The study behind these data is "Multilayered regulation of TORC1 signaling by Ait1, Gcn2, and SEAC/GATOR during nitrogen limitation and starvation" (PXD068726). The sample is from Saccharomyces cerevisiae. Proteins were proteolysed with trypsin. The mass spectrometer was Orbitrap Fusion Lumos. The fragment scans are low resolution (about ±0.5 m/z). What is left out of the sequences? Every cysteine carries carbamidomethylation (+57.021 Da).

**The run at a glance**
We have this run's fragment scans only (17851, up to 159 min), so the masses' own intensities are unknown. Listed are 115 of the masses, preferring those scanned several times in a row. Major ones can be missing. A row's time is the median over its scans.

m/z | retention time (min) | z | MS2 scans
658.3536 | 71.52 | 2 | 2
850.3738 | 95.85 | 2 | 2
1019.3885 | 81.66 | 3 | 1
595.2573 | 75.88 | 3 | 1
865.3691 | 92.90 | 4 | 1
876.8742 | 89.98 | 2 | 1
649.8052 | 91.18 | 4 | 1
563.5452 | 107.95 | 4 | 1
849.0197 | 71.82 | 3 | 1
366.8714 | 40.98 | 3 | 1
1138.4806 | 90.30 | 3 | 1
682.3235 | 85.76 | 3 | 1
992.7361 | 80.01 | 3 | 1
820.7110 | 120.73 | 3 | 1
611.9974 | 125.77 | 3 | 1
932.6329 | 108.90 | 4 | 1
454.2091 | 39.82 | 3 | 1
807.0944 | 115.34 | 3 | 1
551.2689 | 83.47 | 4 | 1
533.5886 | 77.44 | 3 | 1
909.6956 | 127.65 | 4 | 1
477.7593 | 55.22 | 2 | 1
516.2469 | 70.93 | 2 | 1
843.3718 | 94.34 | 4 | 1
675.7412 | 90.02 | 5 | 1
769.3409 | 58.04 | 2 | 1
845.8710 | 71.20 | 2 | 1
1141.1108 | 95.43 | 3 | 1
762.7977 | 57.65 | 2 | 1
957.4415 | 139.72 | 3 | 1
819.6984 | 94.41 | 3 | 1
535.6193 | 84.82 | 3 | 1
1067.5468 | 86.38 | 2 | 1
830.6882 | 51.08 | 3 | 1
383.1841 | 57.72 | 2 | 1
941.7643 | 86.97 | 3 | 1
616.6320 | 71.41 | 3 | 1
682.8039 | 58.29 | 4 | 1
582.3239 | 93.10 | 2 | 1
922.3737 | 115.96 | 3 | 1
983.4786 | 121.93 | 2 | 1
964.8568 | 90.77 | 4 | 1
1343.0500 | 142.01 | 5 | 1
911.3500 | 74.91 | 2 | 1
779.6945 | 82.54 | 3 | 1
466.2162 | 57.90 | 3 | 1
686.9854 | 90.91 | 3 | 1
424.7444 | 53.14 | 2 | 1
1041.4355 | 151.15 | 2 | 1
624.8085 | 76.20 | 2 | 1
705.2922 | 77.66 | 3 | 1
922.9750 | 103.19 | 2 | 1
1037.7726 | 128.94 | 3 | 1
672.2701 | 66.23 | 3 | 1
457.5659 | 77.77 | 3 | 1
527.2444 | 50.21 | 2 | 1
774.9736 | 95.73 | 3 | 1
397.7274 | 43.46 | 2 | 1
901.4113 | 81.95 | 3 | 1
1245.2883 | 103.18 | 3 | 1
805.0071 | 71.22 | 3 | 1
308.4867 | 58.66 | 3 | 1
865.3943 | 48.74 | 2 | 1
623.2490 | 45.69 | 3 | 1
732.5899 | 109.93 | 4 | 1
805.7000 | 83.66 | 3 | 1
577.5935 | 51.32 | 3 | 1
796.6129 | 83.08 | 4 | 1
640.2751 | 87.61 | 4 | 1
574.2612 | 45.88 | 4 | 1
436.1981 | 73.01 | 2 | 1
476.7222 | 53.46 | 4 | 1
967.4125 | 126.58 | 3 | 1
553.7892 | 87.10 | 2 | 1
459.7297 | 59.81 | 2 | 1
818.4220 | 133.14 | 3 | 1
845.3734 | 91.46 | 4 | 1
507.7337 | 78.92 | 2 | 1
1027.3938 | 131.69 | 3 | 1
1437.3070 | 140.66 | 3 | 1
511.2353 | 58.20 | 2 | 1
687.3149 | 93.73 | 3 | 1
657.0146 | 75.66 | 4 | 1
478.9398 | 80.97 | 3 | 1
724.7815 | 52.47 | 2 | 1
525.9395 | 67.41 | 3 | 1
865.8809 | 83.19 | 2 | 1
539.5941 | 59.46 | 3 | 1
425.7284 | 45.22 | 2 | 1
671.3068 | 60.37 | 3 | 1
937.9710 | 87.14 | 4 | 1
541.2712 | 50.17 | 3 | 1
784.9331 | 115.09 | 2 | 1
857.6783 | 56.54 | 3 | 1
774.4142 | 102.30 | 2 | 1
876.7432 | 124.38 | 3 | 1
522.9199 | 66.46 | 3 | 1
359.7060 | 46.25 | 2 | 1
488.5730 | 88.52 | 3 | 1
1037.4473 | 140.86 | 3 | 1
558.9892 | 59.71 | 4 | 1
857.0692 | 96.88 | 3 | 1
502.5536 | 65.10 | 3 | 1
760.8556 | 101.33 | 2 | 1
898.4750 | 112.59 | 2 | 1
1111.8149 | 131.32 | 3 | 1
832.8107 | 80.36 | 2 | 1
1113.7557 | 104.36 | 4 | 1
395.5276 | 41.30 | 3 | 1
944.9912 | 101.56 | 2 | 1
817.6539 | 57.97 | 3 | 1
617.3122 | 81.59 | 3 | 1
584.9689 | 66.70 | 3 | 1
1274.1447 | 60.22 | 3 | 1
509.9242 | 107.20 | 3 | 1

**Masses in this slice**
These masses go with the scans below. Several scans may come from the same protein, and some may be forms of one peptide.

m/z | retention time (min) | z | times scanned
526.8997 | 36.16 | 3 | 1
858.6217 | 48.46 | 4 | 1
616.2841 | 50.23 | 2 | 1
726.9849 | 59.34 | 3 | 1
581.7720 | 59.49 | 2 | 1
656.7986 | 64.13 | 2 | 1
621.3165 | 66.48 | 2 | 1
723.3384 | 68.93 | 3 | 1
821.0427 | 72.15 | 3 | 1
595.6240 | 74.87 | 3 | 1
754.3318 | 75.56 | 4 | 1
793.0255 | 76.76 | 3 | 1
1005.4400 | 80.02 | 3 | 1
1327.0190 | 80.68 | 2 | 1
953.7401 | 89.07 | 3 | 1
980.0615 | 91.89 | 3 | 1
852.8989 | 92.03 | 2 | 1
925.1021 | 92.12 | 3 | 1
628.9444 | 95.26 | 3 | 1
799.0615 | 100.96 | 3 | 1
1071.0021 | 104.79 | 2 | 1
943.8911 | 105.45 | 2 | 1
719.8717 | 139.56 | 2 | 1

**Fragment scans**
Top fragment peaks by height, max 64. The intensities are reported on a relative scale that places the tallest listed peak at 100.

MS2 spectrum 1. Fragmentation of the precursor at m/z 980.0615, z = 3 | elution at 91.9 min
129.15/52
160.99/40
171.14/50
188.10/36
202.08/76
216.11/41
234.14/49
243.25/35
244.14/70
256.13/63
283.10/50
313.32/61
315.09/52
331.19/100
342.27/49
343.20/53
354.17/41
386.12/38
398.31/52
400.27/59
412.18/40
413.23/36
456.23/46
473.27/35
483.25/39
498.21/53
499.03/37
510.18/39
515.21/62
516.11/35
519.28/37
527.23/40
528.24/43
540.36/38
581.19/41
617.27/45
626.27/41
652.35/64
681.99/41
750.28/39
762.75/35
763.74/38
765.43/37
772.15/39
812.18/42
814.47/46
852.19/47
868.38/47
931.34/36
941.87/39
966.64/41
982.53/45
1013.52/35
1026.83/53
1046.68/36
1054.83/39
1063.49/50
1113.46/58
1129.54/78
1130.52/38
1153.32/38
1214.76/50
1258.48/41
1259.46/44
Peak identities: y2 at 234.14; y3 at 331.19; y4 at 498.21; y6 at 750.28; y13^2 at 812.18; b6 at 617.27; y1-H2O at 129.15; y4-H3PO4 at 400.27; y5-H3PO4 at 515.21; y6-H3PO4 at 652.35; y8-H3PO4 at 868.38; y10-H3PO4 at 1129.54; y11-H3PO4 at 1258.48; a2 at 160.99
What it could be:
1. TSQSNVGDAVGNADS[Phospho]VEFNSEHDS[Phospho]PSK (confidence 0.50)
2. TS[Phospho]QSNVGDAVGNADSVEFNSEHDS[Phospho]PSK (confidence 0.25)
3. TSQS[Phospho]NVGDAVGNADSVEFNSEHDS[Phospho]PSK (confidence 0.10)
4. TSQSNVGDAVGNADS[Phospho]VEFNSEHDSPS[Phospho]K (confidence 0.05)
Too few site-determining ions to place the modification firmly.

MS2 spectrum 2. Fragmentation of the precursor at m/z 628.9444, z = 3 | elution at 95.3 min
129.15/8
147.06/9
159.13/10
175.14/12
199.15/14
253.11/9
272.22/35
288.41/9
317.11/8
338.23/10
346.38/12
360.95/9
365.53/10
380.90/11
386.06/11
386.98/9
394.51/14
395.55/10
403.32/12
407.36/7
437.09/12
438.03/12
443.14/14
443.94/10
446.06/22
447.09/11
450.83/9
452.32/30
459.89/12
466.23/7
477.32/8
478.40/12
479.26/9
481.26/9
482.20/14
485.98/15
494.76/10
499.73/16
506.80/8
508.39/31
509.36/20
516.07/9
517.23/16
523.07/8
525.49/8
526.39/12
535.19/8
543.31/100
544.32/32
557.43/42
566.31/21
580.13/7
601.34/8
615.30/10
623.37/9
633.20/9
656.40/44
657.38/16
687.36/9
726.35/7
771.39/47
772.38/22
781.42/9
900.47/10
Peak identities: y1 at 175.14; y5 at 543.31; y6 at 656.40; y7 at 771.39; y9^2 at 499.73; b2 at 272.22; b5 at 633.20; b5^2 at 317.11; b9^2 at 557.43; b10^2 at 615.30; b5-H3PO4 at 535.19; b8-H3PO4^2 at 452.32; b10-H3PO4^2 at 566.31; y5 iso1 at 544.32; y6 iso1 at 657.38; y7 iso1 at 772.38
What it could be:
1. DRS[Phospho]HGSS[Phospho]NIDLPASLR (confidence 0.50)
2. DRS[Phospho]HGS[Phospho]SNIDLPASLR (confidence 0.45)
Too few site-determining ions to place the modification firmly.

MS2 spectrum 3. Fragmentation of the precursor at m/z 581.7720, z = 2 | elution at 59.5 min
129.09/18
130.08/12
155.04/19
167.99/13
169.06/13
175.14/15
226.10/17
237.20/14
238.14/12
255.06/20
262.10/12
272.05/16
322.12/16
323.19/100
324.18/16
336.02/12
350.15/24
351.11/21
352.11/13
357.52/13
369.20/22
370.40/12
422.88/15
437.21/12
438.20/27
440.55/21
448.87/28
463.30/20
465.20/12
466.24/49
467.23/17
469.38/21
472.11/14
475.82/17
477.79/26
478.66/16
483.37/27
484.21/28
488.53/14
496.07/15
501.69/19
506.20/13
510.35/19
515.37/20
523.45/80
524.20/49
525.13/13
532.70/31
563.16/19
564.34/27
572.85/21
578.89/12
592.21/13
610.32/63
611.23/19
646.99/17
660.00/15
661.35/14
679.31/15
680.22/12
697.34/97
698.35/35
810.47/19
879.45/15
Peak identities: y1 at 175.14; y2 at 272.05; y3 at 369.20; y4 at 466.24; y5 at 523.45; y5^2 at 262.10; y6 at 610.32; y7 at 697.34; y8 at 810.47; y9-H3PO4 at 879.45; b2-H2O at 167.99; b2-NH3 at 169.06; b3-H3PO4 at 255.06; b3-NH3 at 336.02; a4 at 438.20; y7-H2O or b7-H2O at 679.31; parent-H3PO4^2 at 532.70; parent-H2O^2 at 572.85; y4 iso1 at 467.23; y6 iso1 at 611.23; y7 iso1 at 698.35
What it could be:
1. QGS[Phospho]ISSGPPPR (confidence 0.99)

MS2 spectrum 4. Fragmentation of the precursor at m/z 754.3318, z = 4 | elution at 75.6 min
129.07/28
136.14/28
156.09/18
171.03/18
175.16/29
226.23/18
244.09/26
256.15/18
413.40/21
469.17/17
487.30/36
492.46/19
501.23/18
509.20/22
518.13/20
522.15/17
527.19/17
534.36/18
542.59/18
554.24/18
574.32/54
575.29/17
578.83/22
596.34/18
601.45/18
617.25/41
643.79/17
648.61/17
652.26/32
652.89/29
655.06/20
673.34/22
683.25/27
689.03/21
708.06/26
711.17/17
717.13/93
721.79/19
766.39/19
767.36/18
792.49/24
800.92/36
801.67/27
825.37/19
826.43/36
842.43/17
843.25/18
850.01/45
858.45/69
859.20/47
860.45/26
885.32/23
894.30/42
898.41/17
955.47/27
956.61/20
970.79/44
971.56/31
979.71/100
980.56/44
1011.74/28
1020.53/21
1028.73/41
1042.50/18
Peak identities: y1 at 175.16; y4 at 487.30; y5 at 574.32; y7 at 826.43; y8 at 955.47; y9 at 1042.50; y10^2 at 578.83; y11^2 at 652.26; y12^2 at 717.13; y13^2 at 766.39; y14^2 at 850.01; y18^2 at 1028.73; b6 at 617.25; y14-H3PO4^2 at 800.92; y15-H3PO4^2 at 858.45; y18-H3PO4^2 at 979.71; b5-NH3 at 501.23; y5 iso1 at 575.29; y8 iso1 at 956.61
What it could be:
1. TSQSNVGDAVGNADS[Phospho]VEFNSEHDSPSKR (confidence 0.99)

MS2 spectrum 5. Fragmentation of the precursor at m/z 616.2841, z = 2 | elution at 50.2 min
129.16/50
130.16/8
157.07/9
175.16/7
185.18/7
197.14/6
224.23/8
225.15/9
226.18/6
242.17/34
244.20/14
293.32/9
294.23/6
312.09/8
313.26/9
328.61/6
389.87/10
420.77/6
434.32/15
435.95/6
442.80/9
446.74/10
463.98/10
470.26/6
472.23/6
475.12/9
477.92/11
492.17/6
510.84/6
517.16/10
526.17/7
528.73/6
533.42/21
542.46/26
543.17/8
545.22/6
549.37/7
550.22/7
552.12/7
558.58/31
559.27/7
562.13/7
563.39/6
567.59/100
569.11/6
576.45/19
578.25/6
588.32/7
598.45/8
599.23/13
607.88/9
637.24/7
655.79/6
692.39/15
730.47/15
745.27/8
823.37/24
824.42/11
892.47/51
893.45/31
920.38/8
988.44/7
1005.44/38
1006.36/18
Peak identities: y1 at 175.16; y6 at 692.39; y7 at 823.37; b2 at 242.17; y1-H2O at 157.07; y5-NH3 at 588.32; y8-H3PO4 at 892.47; y8-H3PO4^2 at 446.74; y9-H3PO4 at 1005.44; b2-H2O at 224.23; b2-NH3 at 225.15; a5 at 599.23; parent-H3PO4^2 at 567.59; y8-H3PO4 iso1 at 893.45; y9-H3PO4 iso1 at 1006.36
What it could be:
1. KLS[Phospho]MSNTTNR (confidence 0.95)

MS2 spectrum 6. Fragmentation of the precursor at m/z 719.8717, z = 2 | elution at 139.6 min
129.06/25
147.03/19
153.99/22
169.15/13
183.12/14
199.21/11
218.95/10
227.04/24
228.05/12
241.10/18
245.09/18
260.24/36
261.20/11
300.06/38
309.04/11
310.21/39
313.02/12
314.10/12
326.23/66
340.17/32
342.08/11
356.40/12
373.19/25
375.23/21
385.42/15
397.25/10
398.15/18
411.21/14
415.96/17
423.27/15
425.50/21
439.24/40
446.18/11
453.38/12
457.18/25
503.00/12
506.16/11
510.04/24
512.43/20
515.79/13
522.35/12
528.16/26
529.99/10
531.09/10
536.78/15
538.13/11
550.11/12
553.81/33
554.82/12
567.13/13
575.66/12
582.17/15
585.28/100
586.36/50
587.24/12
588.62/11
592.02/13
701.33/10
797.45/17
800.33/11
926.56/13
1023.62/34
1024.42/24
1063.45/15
Peak identities: y1 at 147.03; y2 at 260.24; y3 at 375.23; y5 at 585.28; y7 at 797.45; y8 at 926.56; y9 at 1023.62; y9^2 at 512.43; y1-H2O at 129.06; y10-H3PO4^2 at 553.81; b3-H2O at 398.15; y5 iso1 at 586.36
What it could be:
1. FST[Phospho]PELVPLDLK (confidence 0.85)
2. FS[Phospho]TPELVPLDLK (confidence 0.15)
Too few site-determining ions to place the modification firmly.

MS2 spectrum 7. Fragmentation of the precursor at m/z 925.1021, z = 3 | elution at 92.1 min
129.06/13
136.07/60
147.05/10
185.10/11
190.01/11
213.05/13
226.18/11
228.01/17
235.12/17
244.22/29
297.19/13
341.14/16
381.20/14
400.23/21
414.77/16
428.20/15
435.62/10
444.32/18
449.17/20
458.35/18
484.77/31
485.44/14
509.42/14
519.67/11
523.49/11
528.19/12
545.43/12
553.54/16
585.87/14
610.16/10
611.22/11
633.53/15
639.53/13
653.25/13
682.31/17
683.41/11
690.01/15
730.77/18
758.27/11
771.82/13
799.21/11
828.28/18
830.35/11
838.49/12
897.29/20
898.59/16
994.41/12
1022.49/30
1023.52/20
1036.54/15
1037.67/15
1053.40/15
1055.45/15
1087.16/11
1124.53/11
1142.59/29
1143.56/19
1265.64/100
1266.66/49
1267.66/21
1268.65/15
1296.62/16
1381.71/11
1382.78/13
Peak identities: y1 at 147.05; y2 at 244.22; y3 at 381.20; y4 at 509.42; y7 at 838.49; y9 at 1053.40; y11 at 1265.64; y11^2 at 633.53; y12^2 at 690.01; b2 at 228.01; b7 at 828.28; b7^2 at 414.77; b8^2 at 458.35; y2-H2O at 226.18; y9-NH3 at 1036.54; b3-H3PO4 at 297.19; b4-H3PO4 at 444.32; b5-H2O at 611.22; b6-H2O at 682.31; b8-H2O at 897.29; b9-H2O^2 at 484.77; b10-H2O at 1055.45; b12-H2O^2 at 653.25; b13-H3PO4 at 1296.62; a1 or y1-H2O at 129.06; Y immonium at 136.07; y11 iso1 at 1266.66
What it could be:
1. RAS[Phospho]FSAQSASSYALPDQSSLEQHPK selected as M+1 (confidence 0.95)

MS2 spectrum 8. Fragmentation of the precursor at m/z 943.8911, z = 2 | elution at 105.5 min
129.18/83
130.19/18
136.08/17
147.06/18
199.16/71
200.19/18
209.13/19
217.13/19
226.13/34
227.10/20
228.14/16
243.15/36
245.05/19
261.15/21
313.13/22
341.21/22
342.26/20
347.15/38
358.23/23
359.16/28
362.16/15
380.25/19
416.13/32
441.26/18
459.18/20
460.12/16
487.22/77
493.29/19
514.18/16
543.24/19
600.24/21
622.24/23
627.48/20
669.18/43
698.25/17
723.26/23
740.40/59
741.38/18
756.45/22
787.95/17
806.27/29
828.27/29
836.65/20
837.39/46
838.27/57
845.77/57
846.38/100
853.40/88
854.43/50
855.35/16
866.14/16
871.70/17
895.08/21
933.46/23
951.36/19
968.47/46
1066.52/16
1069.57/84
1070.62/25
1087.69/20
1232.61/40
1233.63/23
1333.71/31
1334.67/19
Peak identities: y3 at 347.15; y4 at 514.18; y6 at 698.25; b2 at 243.15; b3 at 358.23; b4 at 459.18; b5 at 622.24; b6 at 723.26; y4-H3PO4 at 416.13; y5-H3PO4 at 487.22; y6-H3PO4 at 600.24; y10-H3PO4 at 1066.52; y13-H2O^2 at 756.45; b2-NH3 at 226.13; b3-NH3 at 341.21; b4-H2O at 441.26; b8-H2O at 933.46; b7 or y8-H3PO4 at 838.27; b8 or y9-H3PO4 at 951.36; parent-H3PO4^2 at 895.08; Y immonium at 136.08
What it could be:
1. KNDTYTDLAS[Phospho]IAS[Phospho]GRD (confidence 0.98)

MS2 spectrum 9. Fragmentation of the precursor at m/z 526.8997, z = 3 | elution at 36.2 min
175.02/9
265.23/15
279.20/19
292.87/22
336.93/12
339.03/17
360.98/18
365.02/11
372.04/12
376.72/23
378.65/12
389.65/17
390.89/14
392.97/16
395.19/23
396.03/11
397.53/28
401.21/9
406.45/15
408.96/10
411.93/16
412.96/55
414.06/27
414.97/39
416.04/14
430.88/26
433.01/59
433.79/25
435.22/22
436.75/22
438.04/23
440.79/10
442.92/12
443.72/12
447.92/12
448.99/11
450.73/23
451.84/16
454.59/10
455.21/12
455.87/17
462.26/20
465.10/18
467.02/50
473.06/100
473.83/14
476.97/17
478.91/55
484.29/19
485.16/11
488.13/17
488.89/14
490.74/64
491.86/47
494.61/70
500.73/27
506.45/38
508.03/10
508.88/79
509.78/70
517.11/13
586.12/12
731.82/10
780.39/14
Peak identities: y1 at 175.02; y4 at 462.26; y8^2 at 389.65; y9^2 at 433.01; y10^2 at 476.97; b6^2 at 401.21; b8^2 at 473.06; b4-H3PO4^2 at 265.23; parent-H3PO4^3 at 494.61
What it could be:
1. RRM[Oxidation]S[Phospho]SSSGGDSISR (confidence 0.50)
2. RRM[Oxidation]SS[Phospho]SSGGDSISR (confidence 0.20)
3. RRM[Oxidation]SSS[Phospho]SGGDSISR (confidence 0.05)
Too few site-determining ions to place the modification firmly.

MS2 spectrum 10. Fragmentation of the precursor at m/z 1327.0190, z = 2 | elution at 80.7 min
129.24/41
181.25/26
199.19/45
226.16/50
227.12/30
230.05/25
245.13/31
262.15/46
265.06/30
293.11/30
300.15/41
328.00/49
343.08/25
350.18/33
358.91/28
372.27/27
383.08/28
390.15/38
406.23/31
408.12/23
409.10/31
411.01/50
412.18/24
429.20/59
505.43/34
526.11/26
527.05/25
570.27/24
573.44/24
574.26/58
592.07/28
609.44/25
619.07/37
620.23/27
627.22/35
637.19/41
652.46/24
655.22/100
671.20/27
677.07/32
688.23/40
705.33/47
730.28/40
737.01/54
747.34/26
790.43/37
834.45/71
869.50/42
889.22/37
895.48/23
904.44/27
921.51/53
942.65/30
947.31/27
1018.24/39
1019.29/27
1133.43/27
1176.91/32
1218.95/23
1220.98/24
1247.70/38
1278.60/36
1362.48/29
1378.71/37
Peak identities: y2 at 262.15; y3 at 390.15; y4 at 505.43; y7 at 834.45; y8 at 921.51; y12 at 1378.71; y13^2 at 747.34; y15^2 at 869.50; y1-H2O at 129.24; y3-H2O at 372.27; y8-NH3 at 904.44; y10-NH3 at 1133.43; b5-H3PO4 at 526.11; b6-H3PO4 at 655.22; b8-H3PO4 at 947.31; a2 at 199.19
What it could be:
1. LLS[Phospho]DDEYEDDNNNDSTNNDKDK (confidence 0.85)
2. LLSDDEY[Phospho]EDDNNNDSTNNDKDK (confidence 0.15)
Too few site-determining ions to place the modification firmly.

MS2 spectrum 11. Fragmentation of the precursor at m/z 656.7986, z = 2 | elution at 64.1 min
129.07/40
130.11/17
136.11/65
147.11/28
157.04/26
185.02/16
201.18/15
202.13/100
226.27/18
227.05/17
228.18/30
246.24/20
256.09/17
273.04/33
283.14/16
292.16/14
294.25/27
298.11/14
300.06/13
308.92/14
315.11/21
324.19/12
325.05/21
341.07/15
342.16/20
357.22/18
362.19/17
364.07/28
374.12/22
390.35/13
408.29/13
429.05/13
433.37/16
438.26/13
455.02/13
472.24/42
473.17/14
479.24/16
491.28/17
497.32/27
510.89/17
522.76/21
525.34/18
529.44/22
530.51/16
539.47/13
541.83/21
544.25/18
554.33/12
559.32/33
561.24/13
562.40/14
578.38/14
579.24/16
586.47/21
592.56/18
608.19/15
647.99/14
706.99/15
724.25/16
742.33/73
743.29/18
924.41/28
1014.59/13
Peak identities: y1 at 147.11; y2 at 246.24; y4 at 472.24; y5 at 586.47; b2 at 202.13; b3 at 273.04; y1-H2O at 129.07; y2-H2O at 228.18; y3-H2O at 357.22; y7-H3PO4 at 742.33; b2-NH3 at 185.02; b3-NH3 at 256.09; b4-H2O at 342.16; parent-H2O^2 at 647.99
What it could be:
1. SNASIS[Phospho]SNPEVK (confidence 0.65)
2. SNASISS[Phospho]NPEVK (confidence 0.35)
Too few site-determining ions to place the modification firmly.

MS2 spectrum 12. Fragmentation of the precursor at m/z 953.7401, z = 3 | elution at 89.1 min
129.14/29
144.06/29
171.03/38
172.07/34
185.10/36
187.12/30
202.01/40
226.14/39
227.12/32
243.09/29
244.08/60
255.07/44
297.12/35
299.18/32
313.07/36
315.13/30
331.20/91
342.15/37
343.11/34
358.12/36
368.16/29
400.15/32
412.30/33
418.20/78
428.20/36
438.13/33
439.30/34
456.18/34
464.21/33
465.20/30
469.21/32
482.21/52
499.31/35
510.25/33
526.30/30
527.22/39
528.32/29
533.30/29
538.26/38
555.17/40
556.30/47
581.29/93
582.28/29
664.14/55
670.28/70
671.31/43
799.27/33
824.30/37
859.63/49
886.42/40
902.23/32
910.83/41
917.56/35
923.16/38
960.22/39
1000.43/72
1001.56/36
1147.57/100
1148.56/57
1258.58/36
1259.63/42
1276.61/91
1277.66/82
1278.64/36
Peak identities: y3 at 331.20; y4 at 418.20; y5 at 533.30; y6 at 670.28; y7 at 799.27; y8 at 886.42; y9 at 1000.43; y10 at 1147.57; y11 at 1276.61; y17^2 at 910.83; y18^2 at 960.22; y19^3 at 664.14; y1-H2O at 129.14; b2-H3PO4 at 171.03; b3-H3PO4 at 299.18; y9 iso1 at 1001.56; y10 iso1 at 1148.56; y11 iso1 at 1277.66
What it could be:
1. TS[Phospho]QSNVGDAVGNADSVEFNSEHDSPSK selected as M+1 (confidence 0.50)
2. TSQS[Phospho]NVGDAVGNADSVEFNSEHDSPSK selected as M+1 (confidence 0.20)
3. T[Phospho]SQSNVGDAVGNADSVEFNSEHDSPSK selected as M+1 (confidence 0.15)
4. TSQSNVGDAVGNADS[Phospho]VEFNSEHDSPSK selected as M+1 (confidence 0.10)
Too few site-determining ions to place the modification firmly.

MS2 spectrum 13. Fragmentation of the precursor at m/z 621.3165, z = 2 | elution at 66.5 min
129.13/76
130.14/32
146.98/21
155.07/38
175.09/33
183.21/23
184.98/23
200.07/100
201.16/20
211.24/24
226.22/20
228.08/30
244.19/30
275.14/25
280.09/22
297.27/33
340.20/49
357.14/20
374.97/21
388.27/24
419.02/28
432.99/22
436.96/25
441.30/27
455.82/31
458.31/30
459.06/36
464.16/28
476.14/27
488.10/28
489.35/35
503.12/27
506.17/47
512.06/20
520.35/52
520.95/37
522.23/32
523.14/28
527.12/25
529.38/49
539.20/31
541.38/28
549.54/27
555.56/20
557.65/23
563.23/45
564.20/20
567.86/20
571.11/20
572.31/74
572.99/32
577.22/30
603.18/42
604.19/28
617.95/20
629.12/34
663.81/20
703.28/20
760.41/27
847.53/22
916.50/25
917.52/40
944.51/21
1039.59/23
Peak identities: y1 at 146.98; y2 at 275.14; y3 at 388.27; y4 at 489.35; y6 at 703.28; y7 at 760.41; y8 at 847.53; b2 at 228.08; b5 at 539.20; y1-H2O at 129.13; y9-H3PO4 at 916.50; y9-H3PO4^2 at 459.06; b2-NH3 at 211.24; b3-H3PO4 at 297.27; b4-H2O at 464.16; b5-H3PO4 at 441.30; a2 at 200.07; parent-H3PO4^2 at 572.31
What it could be:
1. NIS[Phospho]SGDVTLKK (confidence 0.85)
2. NISS[Phospho]GDVTLKK (confidence 0.15)
Too few site-determining ions to place the modification firmly.

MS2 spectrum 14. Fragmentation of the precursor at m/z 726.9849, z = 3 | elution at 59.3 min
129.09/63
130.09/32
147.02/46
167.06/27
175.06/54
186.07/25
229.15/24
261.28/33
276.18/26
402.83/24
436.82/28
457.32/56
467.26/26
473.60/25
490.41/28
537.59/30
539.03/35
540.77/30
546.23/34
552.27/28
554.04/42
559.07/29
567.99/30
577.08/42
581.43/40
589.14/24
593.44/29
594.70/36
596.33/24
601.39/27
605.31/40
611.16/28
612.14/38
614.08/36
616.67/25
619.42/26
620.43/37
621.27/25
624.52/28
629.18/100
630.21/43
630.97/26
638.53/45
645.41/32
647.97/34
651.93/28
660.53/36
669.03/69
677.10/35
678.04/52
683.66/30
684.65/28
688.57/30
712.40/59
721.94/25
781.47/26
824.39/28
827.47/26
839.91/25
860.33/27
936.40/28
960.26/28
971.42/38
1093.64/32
Peak identities: y2 at 261.28; y4 at 457.32; y4^2 at 229.15; y11^2 at 651.93; y18^3 at 669.03; b2 at 175.06; b5 at 490.41; b18^2 at 960.26; y1-H2O at 129.09; y16-H3PO4^2 at 839.91; b9-NH3 at 860.33; y1 or a2 at 147.02; y5 or b12^2 at 638.53
What it could be:
1. SSNNSNSSVHDFGAHT[Phospho]PVNK (confidence 0.90)

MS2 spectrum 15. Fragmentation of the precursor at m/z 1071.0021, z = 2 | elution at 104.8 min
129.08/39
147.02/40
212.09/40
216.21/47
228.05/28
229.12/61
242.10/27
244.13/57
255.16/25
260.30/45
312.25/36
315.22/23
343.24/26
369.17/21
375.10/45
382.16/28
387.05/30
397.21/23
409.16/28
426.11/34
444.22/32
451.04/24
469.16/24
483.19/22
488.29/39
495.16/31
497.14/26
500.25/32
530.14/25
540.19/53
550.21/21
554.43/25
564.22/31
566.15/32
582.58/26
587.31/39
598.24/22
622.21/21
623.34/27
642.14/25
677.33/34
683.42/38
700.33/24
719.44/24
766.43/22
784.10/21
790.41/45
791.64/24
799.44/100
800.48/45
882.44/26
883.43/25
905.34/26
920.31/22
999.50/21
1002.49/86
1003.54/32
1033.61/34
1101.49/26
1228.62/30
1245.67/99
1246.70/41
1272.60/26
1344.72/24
Peak identities: y1 at 147.02; y2 at 260.30; y3 at 375.10; y4 at 488.29; y5 at 587.31; y7 at 799.44; y10^2 at 598.24; b2 at 229.12; b3 at 343.24; b4 at 444.22; y1-H2O at 129.08; y2-H2O at 242.10; y8-H3PO4 at 882.44; b2-NH3 at 212.09; b4-H2O at 426.11; b6-NH3 at 642.14; a3 at 315.22; y7 iso1 at 800.48
What it could be:
1. NNNTSQISSTNT[Phospho]PDVIDLK (confidence 0.35)
2. NNNTSQIS[Phospho]STNTPDVIDLK (confidence 0.30)
3. NNNTS[Phospho]QISSTNTPDVIDLK (confidence 0.10)
4. NNNTSQISS[Phospho]TNTPDVIDLK (confidence 0.10)
Too few site-determining ions to place the modification firmly.

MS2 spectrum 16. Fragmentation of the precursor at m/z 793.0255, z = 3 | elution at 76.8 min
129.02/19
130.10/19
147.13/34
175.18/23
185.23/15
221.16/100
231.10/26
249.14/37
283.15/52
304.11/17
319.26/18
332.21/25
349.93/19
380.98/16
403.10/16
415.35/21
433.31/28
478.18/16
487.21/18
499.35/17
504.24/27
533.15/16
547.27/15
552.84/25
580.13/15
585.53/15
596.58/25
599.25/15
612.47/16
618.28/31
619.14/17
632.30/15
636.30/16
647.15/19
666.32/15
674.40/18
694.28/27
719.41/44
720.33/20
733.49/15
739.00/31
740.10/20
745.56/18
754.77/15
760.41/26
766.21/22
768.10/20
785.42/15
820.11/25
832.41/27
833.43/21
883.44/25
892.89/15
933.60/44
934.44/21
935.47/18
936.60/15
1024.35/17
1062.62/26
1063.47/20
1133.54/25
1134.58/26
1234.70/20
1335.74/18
Peak identities: y1 at 147.13; y10^2 at 612.47; b4 at 478.18; b8 at 883.44; y1-NH3 at 130.10; b5-H2O at 547.27; b6-H2O at 694.28; b8-H3PO4 at 785.42; b17-H3PO4^2 at 892.89; b5^2 or b3-H3PO4 at 283.15; parent-H3PO4^3 at 760.41
What it could be:
1. RGS[Phospho]PSFGNLASHSM[Oxidation]QQTNSFK (confidence 0.55)
2. RGSPS[Phospho]FGNLASHSM[Oxidation]QQTNSFK (confidence 0.15)
3. RGSPSFGNLAS[Phospho]HSM[Oxidation]QQTNSFK (confidence 0.10)
4. RGSPSFGNLASHS[Phospho]M[Oxidation]QQTNSFK (confidence 0.05)
Too few site-determining ions to place the modification firmly.

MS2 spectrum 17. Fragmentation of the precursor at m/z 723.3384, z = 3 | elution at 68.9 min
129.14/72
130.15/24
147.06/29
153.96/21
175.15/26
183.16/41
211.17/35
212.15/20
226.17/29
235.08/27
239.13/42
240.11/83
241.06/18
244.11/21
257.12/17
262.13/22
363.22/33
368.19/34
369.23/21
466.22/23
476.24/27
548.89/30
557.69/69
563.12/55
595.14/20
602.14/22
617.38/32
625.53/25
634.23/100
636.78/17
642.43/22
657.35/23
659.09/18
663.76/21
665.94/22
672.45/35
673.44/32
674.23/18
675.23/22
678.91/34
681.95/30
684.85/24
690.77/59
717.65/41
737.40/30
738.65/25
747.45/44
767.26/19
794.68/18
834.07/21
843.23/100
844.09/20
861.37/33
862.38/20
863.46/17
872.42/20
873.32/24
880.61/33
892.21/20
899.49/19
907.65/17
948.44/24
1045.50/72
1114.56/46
Peak identities: y1 at 147.06; y2 at 262.13; y3 at 363.22; y15^2 at 892.21; y15^3 at 595.14; b2 at 257.12; y2-H2O at 244.11; y11-H3PO4^2 at 617.38; y14-H3PO4^2 at 794.68; y16-H3PO4^2 at 907.65; b2-H2O at 239.13; b3-H2O at 368.19; b4-NH3 at 466.22; y1-H2O or b2^2 at 129.14; y4-H2O or b8^2 at 476.24; y14^2 or y15-H3PO4^2 at 843.23; parent-H3PO4^3 at 690.77; parent-H2O^3 at 717.65
What it could be:
1. QQEPLIQNRTGNQS[Phospho]MTDK (confidence 0.85)
2. QQEPLIQNRTGNQSMT[Phospho]DK (confidence 0.10)
Too few site-determining ions to place the modification firmly.

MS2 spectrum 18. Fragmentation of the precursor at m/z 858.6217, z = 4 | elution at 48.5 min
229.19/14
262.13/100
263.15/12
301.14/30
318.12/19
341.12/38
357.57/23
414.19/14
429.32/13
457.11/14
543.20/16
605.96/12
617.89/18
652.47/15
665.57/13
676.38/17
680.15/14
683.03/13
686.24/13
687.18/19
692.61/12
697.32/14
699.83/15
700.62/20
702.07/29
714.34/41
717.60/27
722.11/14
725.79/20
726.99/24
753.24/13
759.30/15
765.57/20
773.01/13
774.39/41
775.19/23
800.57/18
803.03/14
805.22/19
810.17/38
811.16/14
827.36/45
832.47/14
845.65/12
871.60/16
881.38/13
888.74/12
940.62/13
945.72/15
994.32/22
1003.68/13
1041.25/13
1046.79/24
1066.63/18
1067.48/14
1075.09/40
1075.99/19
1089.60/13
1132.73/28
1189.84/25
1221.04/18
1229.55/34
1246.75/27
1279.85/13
Peak identities: y2 at 262.13; y13^2 at 774.39; y15^2 at 888.74; y18^2 at 1046.79; y19^2 at 1075.09; y20^2 at 1132.73; y21^2 at 1189.84; y22^2 at 1246.75; b2 at 301.14; b3 at 429.32; b4 at 543.20; b6 at 714.34; b6^2 at 357.57; b7 at 827.36; b7^2 at 414.19; b8 at 940.62; y6-NH3 at 759.30; b6-NH3 at 697.32
What it could be:
1. YHQNNGIINNDGSNNNDNNNSNNNNREDSR (confidence 0.99)

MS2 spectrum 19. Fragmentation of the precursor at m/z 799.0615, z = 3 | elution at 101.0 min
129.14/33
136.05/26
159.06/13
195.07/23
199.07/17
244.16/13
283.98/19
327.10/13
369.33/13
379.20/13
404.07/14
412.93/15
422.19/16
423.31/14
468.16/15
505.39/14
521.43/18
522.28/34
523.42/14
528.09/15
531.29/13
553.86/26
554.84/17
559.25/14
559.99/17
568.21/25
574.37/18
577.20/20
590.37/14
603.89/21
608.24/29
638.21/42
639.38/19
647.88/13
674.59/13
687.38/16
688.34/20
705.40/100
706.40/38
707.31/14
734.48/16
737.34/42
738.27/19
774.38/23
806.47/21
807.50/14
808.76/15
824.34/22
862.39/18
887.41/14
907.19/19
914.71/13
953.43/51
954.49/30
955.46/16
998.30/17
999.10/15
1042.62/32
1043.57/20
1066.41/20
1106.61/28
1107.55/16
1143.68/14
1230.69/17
Peak identities: y2 at 283.98; y5 at 608.24; y6 at 705.40; b2 at 195.07; b4 at 422.19; b6 at 638.21; b7 at 737.34; b7^2 at 369.33; b8 at 824.34; b8^2 at 412.93; b9 at 953.43; b10 at 1066.41; b11^2 at 577.20; y1-H2O at 129.14; y6-H2O at 687.38; y6-NH3 at 688.34; y7-H3PO4 at 774.38; b11-H2O^2 at 568.21; b12-H2O^2 at 603.89; y8-H3PO4 or y17-H3PO4^2 at 887.41; b6 iso1 at 639.38; y6 iso1 at 706.40; b7 iso1 at 738.27; b9 iso1 at 954.49
What it could be:
1. HGINTDVSELSAANLS[Phospho]PPLNHK selected as M+1 (confidence 0.98)

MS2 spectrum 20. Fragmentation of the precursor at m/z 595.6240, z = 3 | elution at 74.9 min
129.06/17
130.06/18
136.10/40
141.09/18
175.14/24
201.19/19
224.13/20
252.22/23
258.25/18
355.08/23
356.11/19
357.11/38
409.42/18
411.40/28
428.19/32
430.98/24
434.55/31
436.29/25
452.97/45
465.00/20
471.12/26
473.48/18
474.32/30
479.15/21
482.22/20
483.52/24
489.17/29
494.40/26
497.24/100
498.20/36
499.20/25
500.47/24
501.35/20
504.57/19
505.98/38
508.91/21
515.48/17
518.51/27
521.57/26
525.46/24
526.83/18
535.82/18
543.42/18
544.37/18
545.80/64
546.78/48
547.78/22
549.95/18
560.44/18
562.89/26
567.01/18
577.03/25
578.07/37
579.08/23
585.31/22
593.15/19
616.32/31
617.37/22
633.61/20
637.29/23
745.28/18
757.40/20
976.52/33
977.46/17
Peak identities: no ion series assigned
What it could be: none found

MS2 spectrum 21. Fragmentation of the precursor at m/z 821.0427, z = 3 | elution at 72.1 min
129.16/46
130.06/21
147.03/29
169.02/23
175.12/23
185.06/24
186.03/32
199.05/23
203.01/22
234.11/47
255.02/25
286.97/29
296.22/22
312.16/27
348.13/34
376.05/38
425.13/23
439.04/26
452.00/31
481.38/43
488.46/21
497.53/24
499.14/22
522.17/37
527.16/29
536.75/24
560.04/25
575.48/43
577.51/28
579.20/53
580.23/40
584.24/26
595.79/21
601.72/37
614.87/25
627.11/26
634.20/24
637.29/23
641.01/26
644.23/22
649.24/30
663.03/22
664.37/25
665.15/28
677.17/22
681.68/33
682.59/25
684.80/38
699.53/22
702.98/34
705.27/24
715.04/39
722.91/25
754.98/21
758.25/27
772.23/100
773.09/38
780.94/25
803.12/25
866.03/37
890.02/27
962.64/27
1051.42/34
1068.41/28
Peak identities: y1 at 147.03; y6 at 664.37; y8 at 866.03; b2 at 186.03; b5 at 579.20; b7^2 at 376.05; b14^2 at 754.98; y1-H2O at 129.16; b2-NH3 at 169.02; b3-H3PO4 at 255.02; b5-H3PO4 at 481.38; b13-H3PO4^2 at 649.24
What it could be:
1. KGS[Phospho]IIGDNQQTTANSSDSPTMTK (confidence 0.65)
2. KGSIIGDNQQTTANS[Phospho]SDSPTMTK (confidence 0.10)
3. KGSIIGDNQQTTANSS[Phospho]DSPTMTK (confidence 0.05)
4. KGSIIGDNQQTT[Phospho]ANSSDSPTMTK (confidence 0.05)
Too few site-determining ions to place the modification firmly.

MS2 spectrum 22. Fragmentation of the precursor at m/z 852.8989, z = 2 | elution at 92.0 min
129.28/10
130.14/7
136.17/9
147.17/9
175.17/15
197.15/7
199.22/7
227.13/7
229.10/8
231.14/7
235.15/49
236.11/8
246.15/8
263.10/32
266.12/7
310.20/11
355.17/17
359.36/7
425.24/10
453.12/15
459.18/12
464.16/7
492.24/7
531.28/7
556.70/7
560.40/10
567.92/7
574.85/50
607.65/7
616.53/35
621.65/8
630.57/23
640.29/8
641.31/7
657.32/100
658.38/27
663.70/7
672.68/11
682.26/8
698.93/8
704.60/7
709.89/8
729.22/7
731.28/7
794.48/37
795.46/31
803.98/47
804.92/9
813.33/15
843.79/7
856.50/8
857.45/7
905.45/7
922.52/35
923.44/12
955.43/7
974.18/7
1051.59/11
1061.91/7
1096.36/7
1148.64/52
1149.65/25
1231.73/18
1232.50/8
Peak identities: y1 at 175.17; y2 at 246.15; y3 at 359.36; y5 at 560.40; y6 at 657.32; y7 at 794.48; y8 at 922.52; y9 at 1051.59; y10 at 1148.64; y10^2 at 574.85; b2 at 263.10; b10 at 1232.50; y2-NH3 at 229.10; y8-NH3 at 905.45; y11-H3PO4 at 1231.73; y11-H3PO4^2 at 616.53; b4-H3PO4 at 459.18; b7-H3PO4 at 813.33; b10-H3PO4^2 at 567.92; a2 at 235.15; parent-H3PO4^2 at 803.98; y6 iso1 at 658.38; y8 iso1 at 923.44; y10 iso1 at 1149.65
What it could be:
1. DFLT[Phospho]PEQHPSNIAR (confidence 0.99)

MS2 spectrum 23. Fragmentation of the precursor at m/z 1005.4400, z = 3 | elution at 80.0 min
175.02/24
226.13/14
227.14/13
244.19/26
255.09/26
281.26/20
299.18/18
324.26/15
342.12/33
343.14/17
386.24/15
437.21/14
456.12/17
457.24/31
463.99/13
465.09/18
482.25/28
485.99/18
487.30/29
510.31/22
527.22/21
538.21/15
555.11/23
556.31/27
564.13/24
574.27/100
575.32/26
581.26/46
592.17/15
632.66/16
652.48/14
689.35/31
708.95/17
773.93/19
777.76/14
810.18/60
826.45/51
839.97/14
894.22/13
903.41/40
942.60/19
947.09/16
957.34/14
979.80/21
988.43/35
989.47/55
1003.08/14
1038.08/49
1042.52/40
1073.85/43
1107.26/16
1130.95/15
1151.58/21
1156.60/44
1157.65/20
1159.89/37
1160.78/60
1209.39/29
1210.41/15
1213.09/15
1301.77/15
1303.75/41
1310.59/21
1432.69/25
Peak identities: y1 at 175.02; y4 at 487.30; y4^2 at 244.19; y5 at 574.27; y6 at 689.35; y7 at 826.45; y9 at 1042.52; y10 at 1156.60; y11 at 1303.75; y11^2 at 652.48; y12 at 1432.69; y14^2 at 810.18; y16^2 at 903.41; y18^2 at 988.43; y19^2 at 1038.08; y20^2 at 1073.85; y21^2 at 1130.95; y22^2 at 1159.89; y23^2 at 1209.39; y5-H2O at 556.31; b3-H3PO4 at 299.18; b4-H3PO4 or b8-H3PO4^2 at 386.24; y5 iso1 at 575.32; y10 iso1 at 1157.65
What it could be:
1. TS[Phospho]QSNVGDAVGNADSVEFNSEHDSPSKR (confidence 0.50)
2. TSQS[Phospho]NVGDAVGNADSVEFNSEHDSPSKR (confidence 0.35)
3. T[Phospho]SQSNVGDAVGNADSVEFNSEHDSPSKR (confidence 0.10)
Too few site-determining ions to place the modification firmly.

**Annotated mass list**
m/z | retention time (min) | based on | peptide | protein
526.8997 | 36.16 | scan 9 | RRM[Oxidation]S[Phospho]SSSGGDSISR (uncertain) | IGO2, if the peptide is right
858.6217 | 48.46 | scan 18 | YHQNNGIINNDGSNNNDNNNSNNNNREDSR | RIM4
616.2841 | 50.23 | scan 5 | KLS[Phospho]MSNTTNR | RIM15
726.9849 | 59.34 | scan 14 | SSNNSNSSVHDFGAHT[Phospho]PVNK | RIM15
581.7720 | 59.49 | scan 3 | QGS[Phospho]ISSGPPPR | IGO2
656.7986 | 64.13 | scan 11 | SNASIS[Phospho]SNPEVK (site uncertain) | SHS1
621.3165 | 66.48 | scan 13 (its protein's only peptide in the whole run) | NIS[Phospho]SGDVTLKK (site uncertain) | PEX21 (rests on one peptide)
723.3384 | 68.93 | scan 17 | QQEPLIQNRTGNQS[Phospho]MTDK (site uncertain) | ENT1
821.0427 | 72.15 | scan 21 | KGS[Phospho]IIGDNQQTTANSSDSPTMTK (site uncertain) | RIM15
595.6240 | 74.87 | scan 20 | unknown | -
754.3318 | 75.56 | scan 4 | TSQSNVGDAVGNADS[Phospho]VEFNSEHDSPSKR | ITR1
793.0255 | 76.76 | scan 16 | RGS[Phospho]PSFGNLASHSM[Oxidation]QQTNSFK (site uncertain) | RIM15
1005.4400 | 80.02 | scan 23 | TS[Phospho]QSNVGDAVGNADSVEFNSEHDSPSKR (site uncertain) | ITR1
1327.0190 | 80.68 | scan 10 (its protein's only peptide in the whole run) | LLS[Phospho]DDEYEDDNNNDSTNNDKDK (site uncertain) | SUB1 (rests on one peptide)
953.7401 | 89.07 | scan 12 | TS[Phospho]QSNVGDAVGNADSVEFNSEHDSPSK selected as M+1 (site uncertain) | ITR1
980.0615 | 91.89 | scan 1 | TSQSNVGDAVGNADS[Phospho]VEFNSEHDS[Phospho]PSK (site uncertain) | ITR1
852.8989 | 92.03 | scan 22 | DFLT[Phospho]PEQHPSNIAR | RIM15
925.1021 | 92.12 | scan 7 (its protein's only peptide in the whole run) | RAS[Phospho]FSAQSASSYALPDQSSLEQHPK selected as M+1 | ADR1 (rests on one peptide)
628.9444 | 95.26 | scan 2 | DRS[Phospho]HGSS[Phospho]NIDLPASLR (site uncertain) | RIM15
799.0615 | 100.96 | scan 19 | HGINTDVSELSAANLS[Phospho]PPLNHK selected as M+1 | RIM15
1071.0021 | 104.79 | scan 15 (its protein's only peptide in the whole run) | NNNTSQISSTNT[Phospho]PDVIDLK (site uncertain) | ARP8 (rests on one peptide)
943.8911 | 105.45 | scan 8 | KNDTYTDLAS[Phospho]IAS[Phospho]GRD | SHS1
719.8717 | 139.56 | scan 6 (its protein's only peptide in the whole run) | FST[Phospho]PELVPLDLK (site uncertain) | ADR1 (rests on one peptide)

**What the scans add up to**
- Scans 1, 4, 12 and 23: 2 peptides of Myo-inositol transporter 1 (ITR1, P30605). These scans cover residues 12-39 of its 584 residues.
- Scans 2, 5, 14, 16, 19, 21 and 22: 7 peptides of Serine/threonine-protein kinase RIM15 (RIM15, P43565). These scans cover residues 707-727, 744-757, 1042-1057, 1308-1329, 1335-1364 and 1540-1562 of its 1770 residues.
- Scans 6 and 7: 2 peptides of Regulatory protein ADR1 (ADR1, P07248). These scans cover residues 228-252 and 257-268 of its 1323 residues.
- Scans 8 and 11: 2 peptides of Seventh homolog of septin 1 (SHS1, Q07657). These scans cover residues 58-69 and 536-551 of its 551 residues.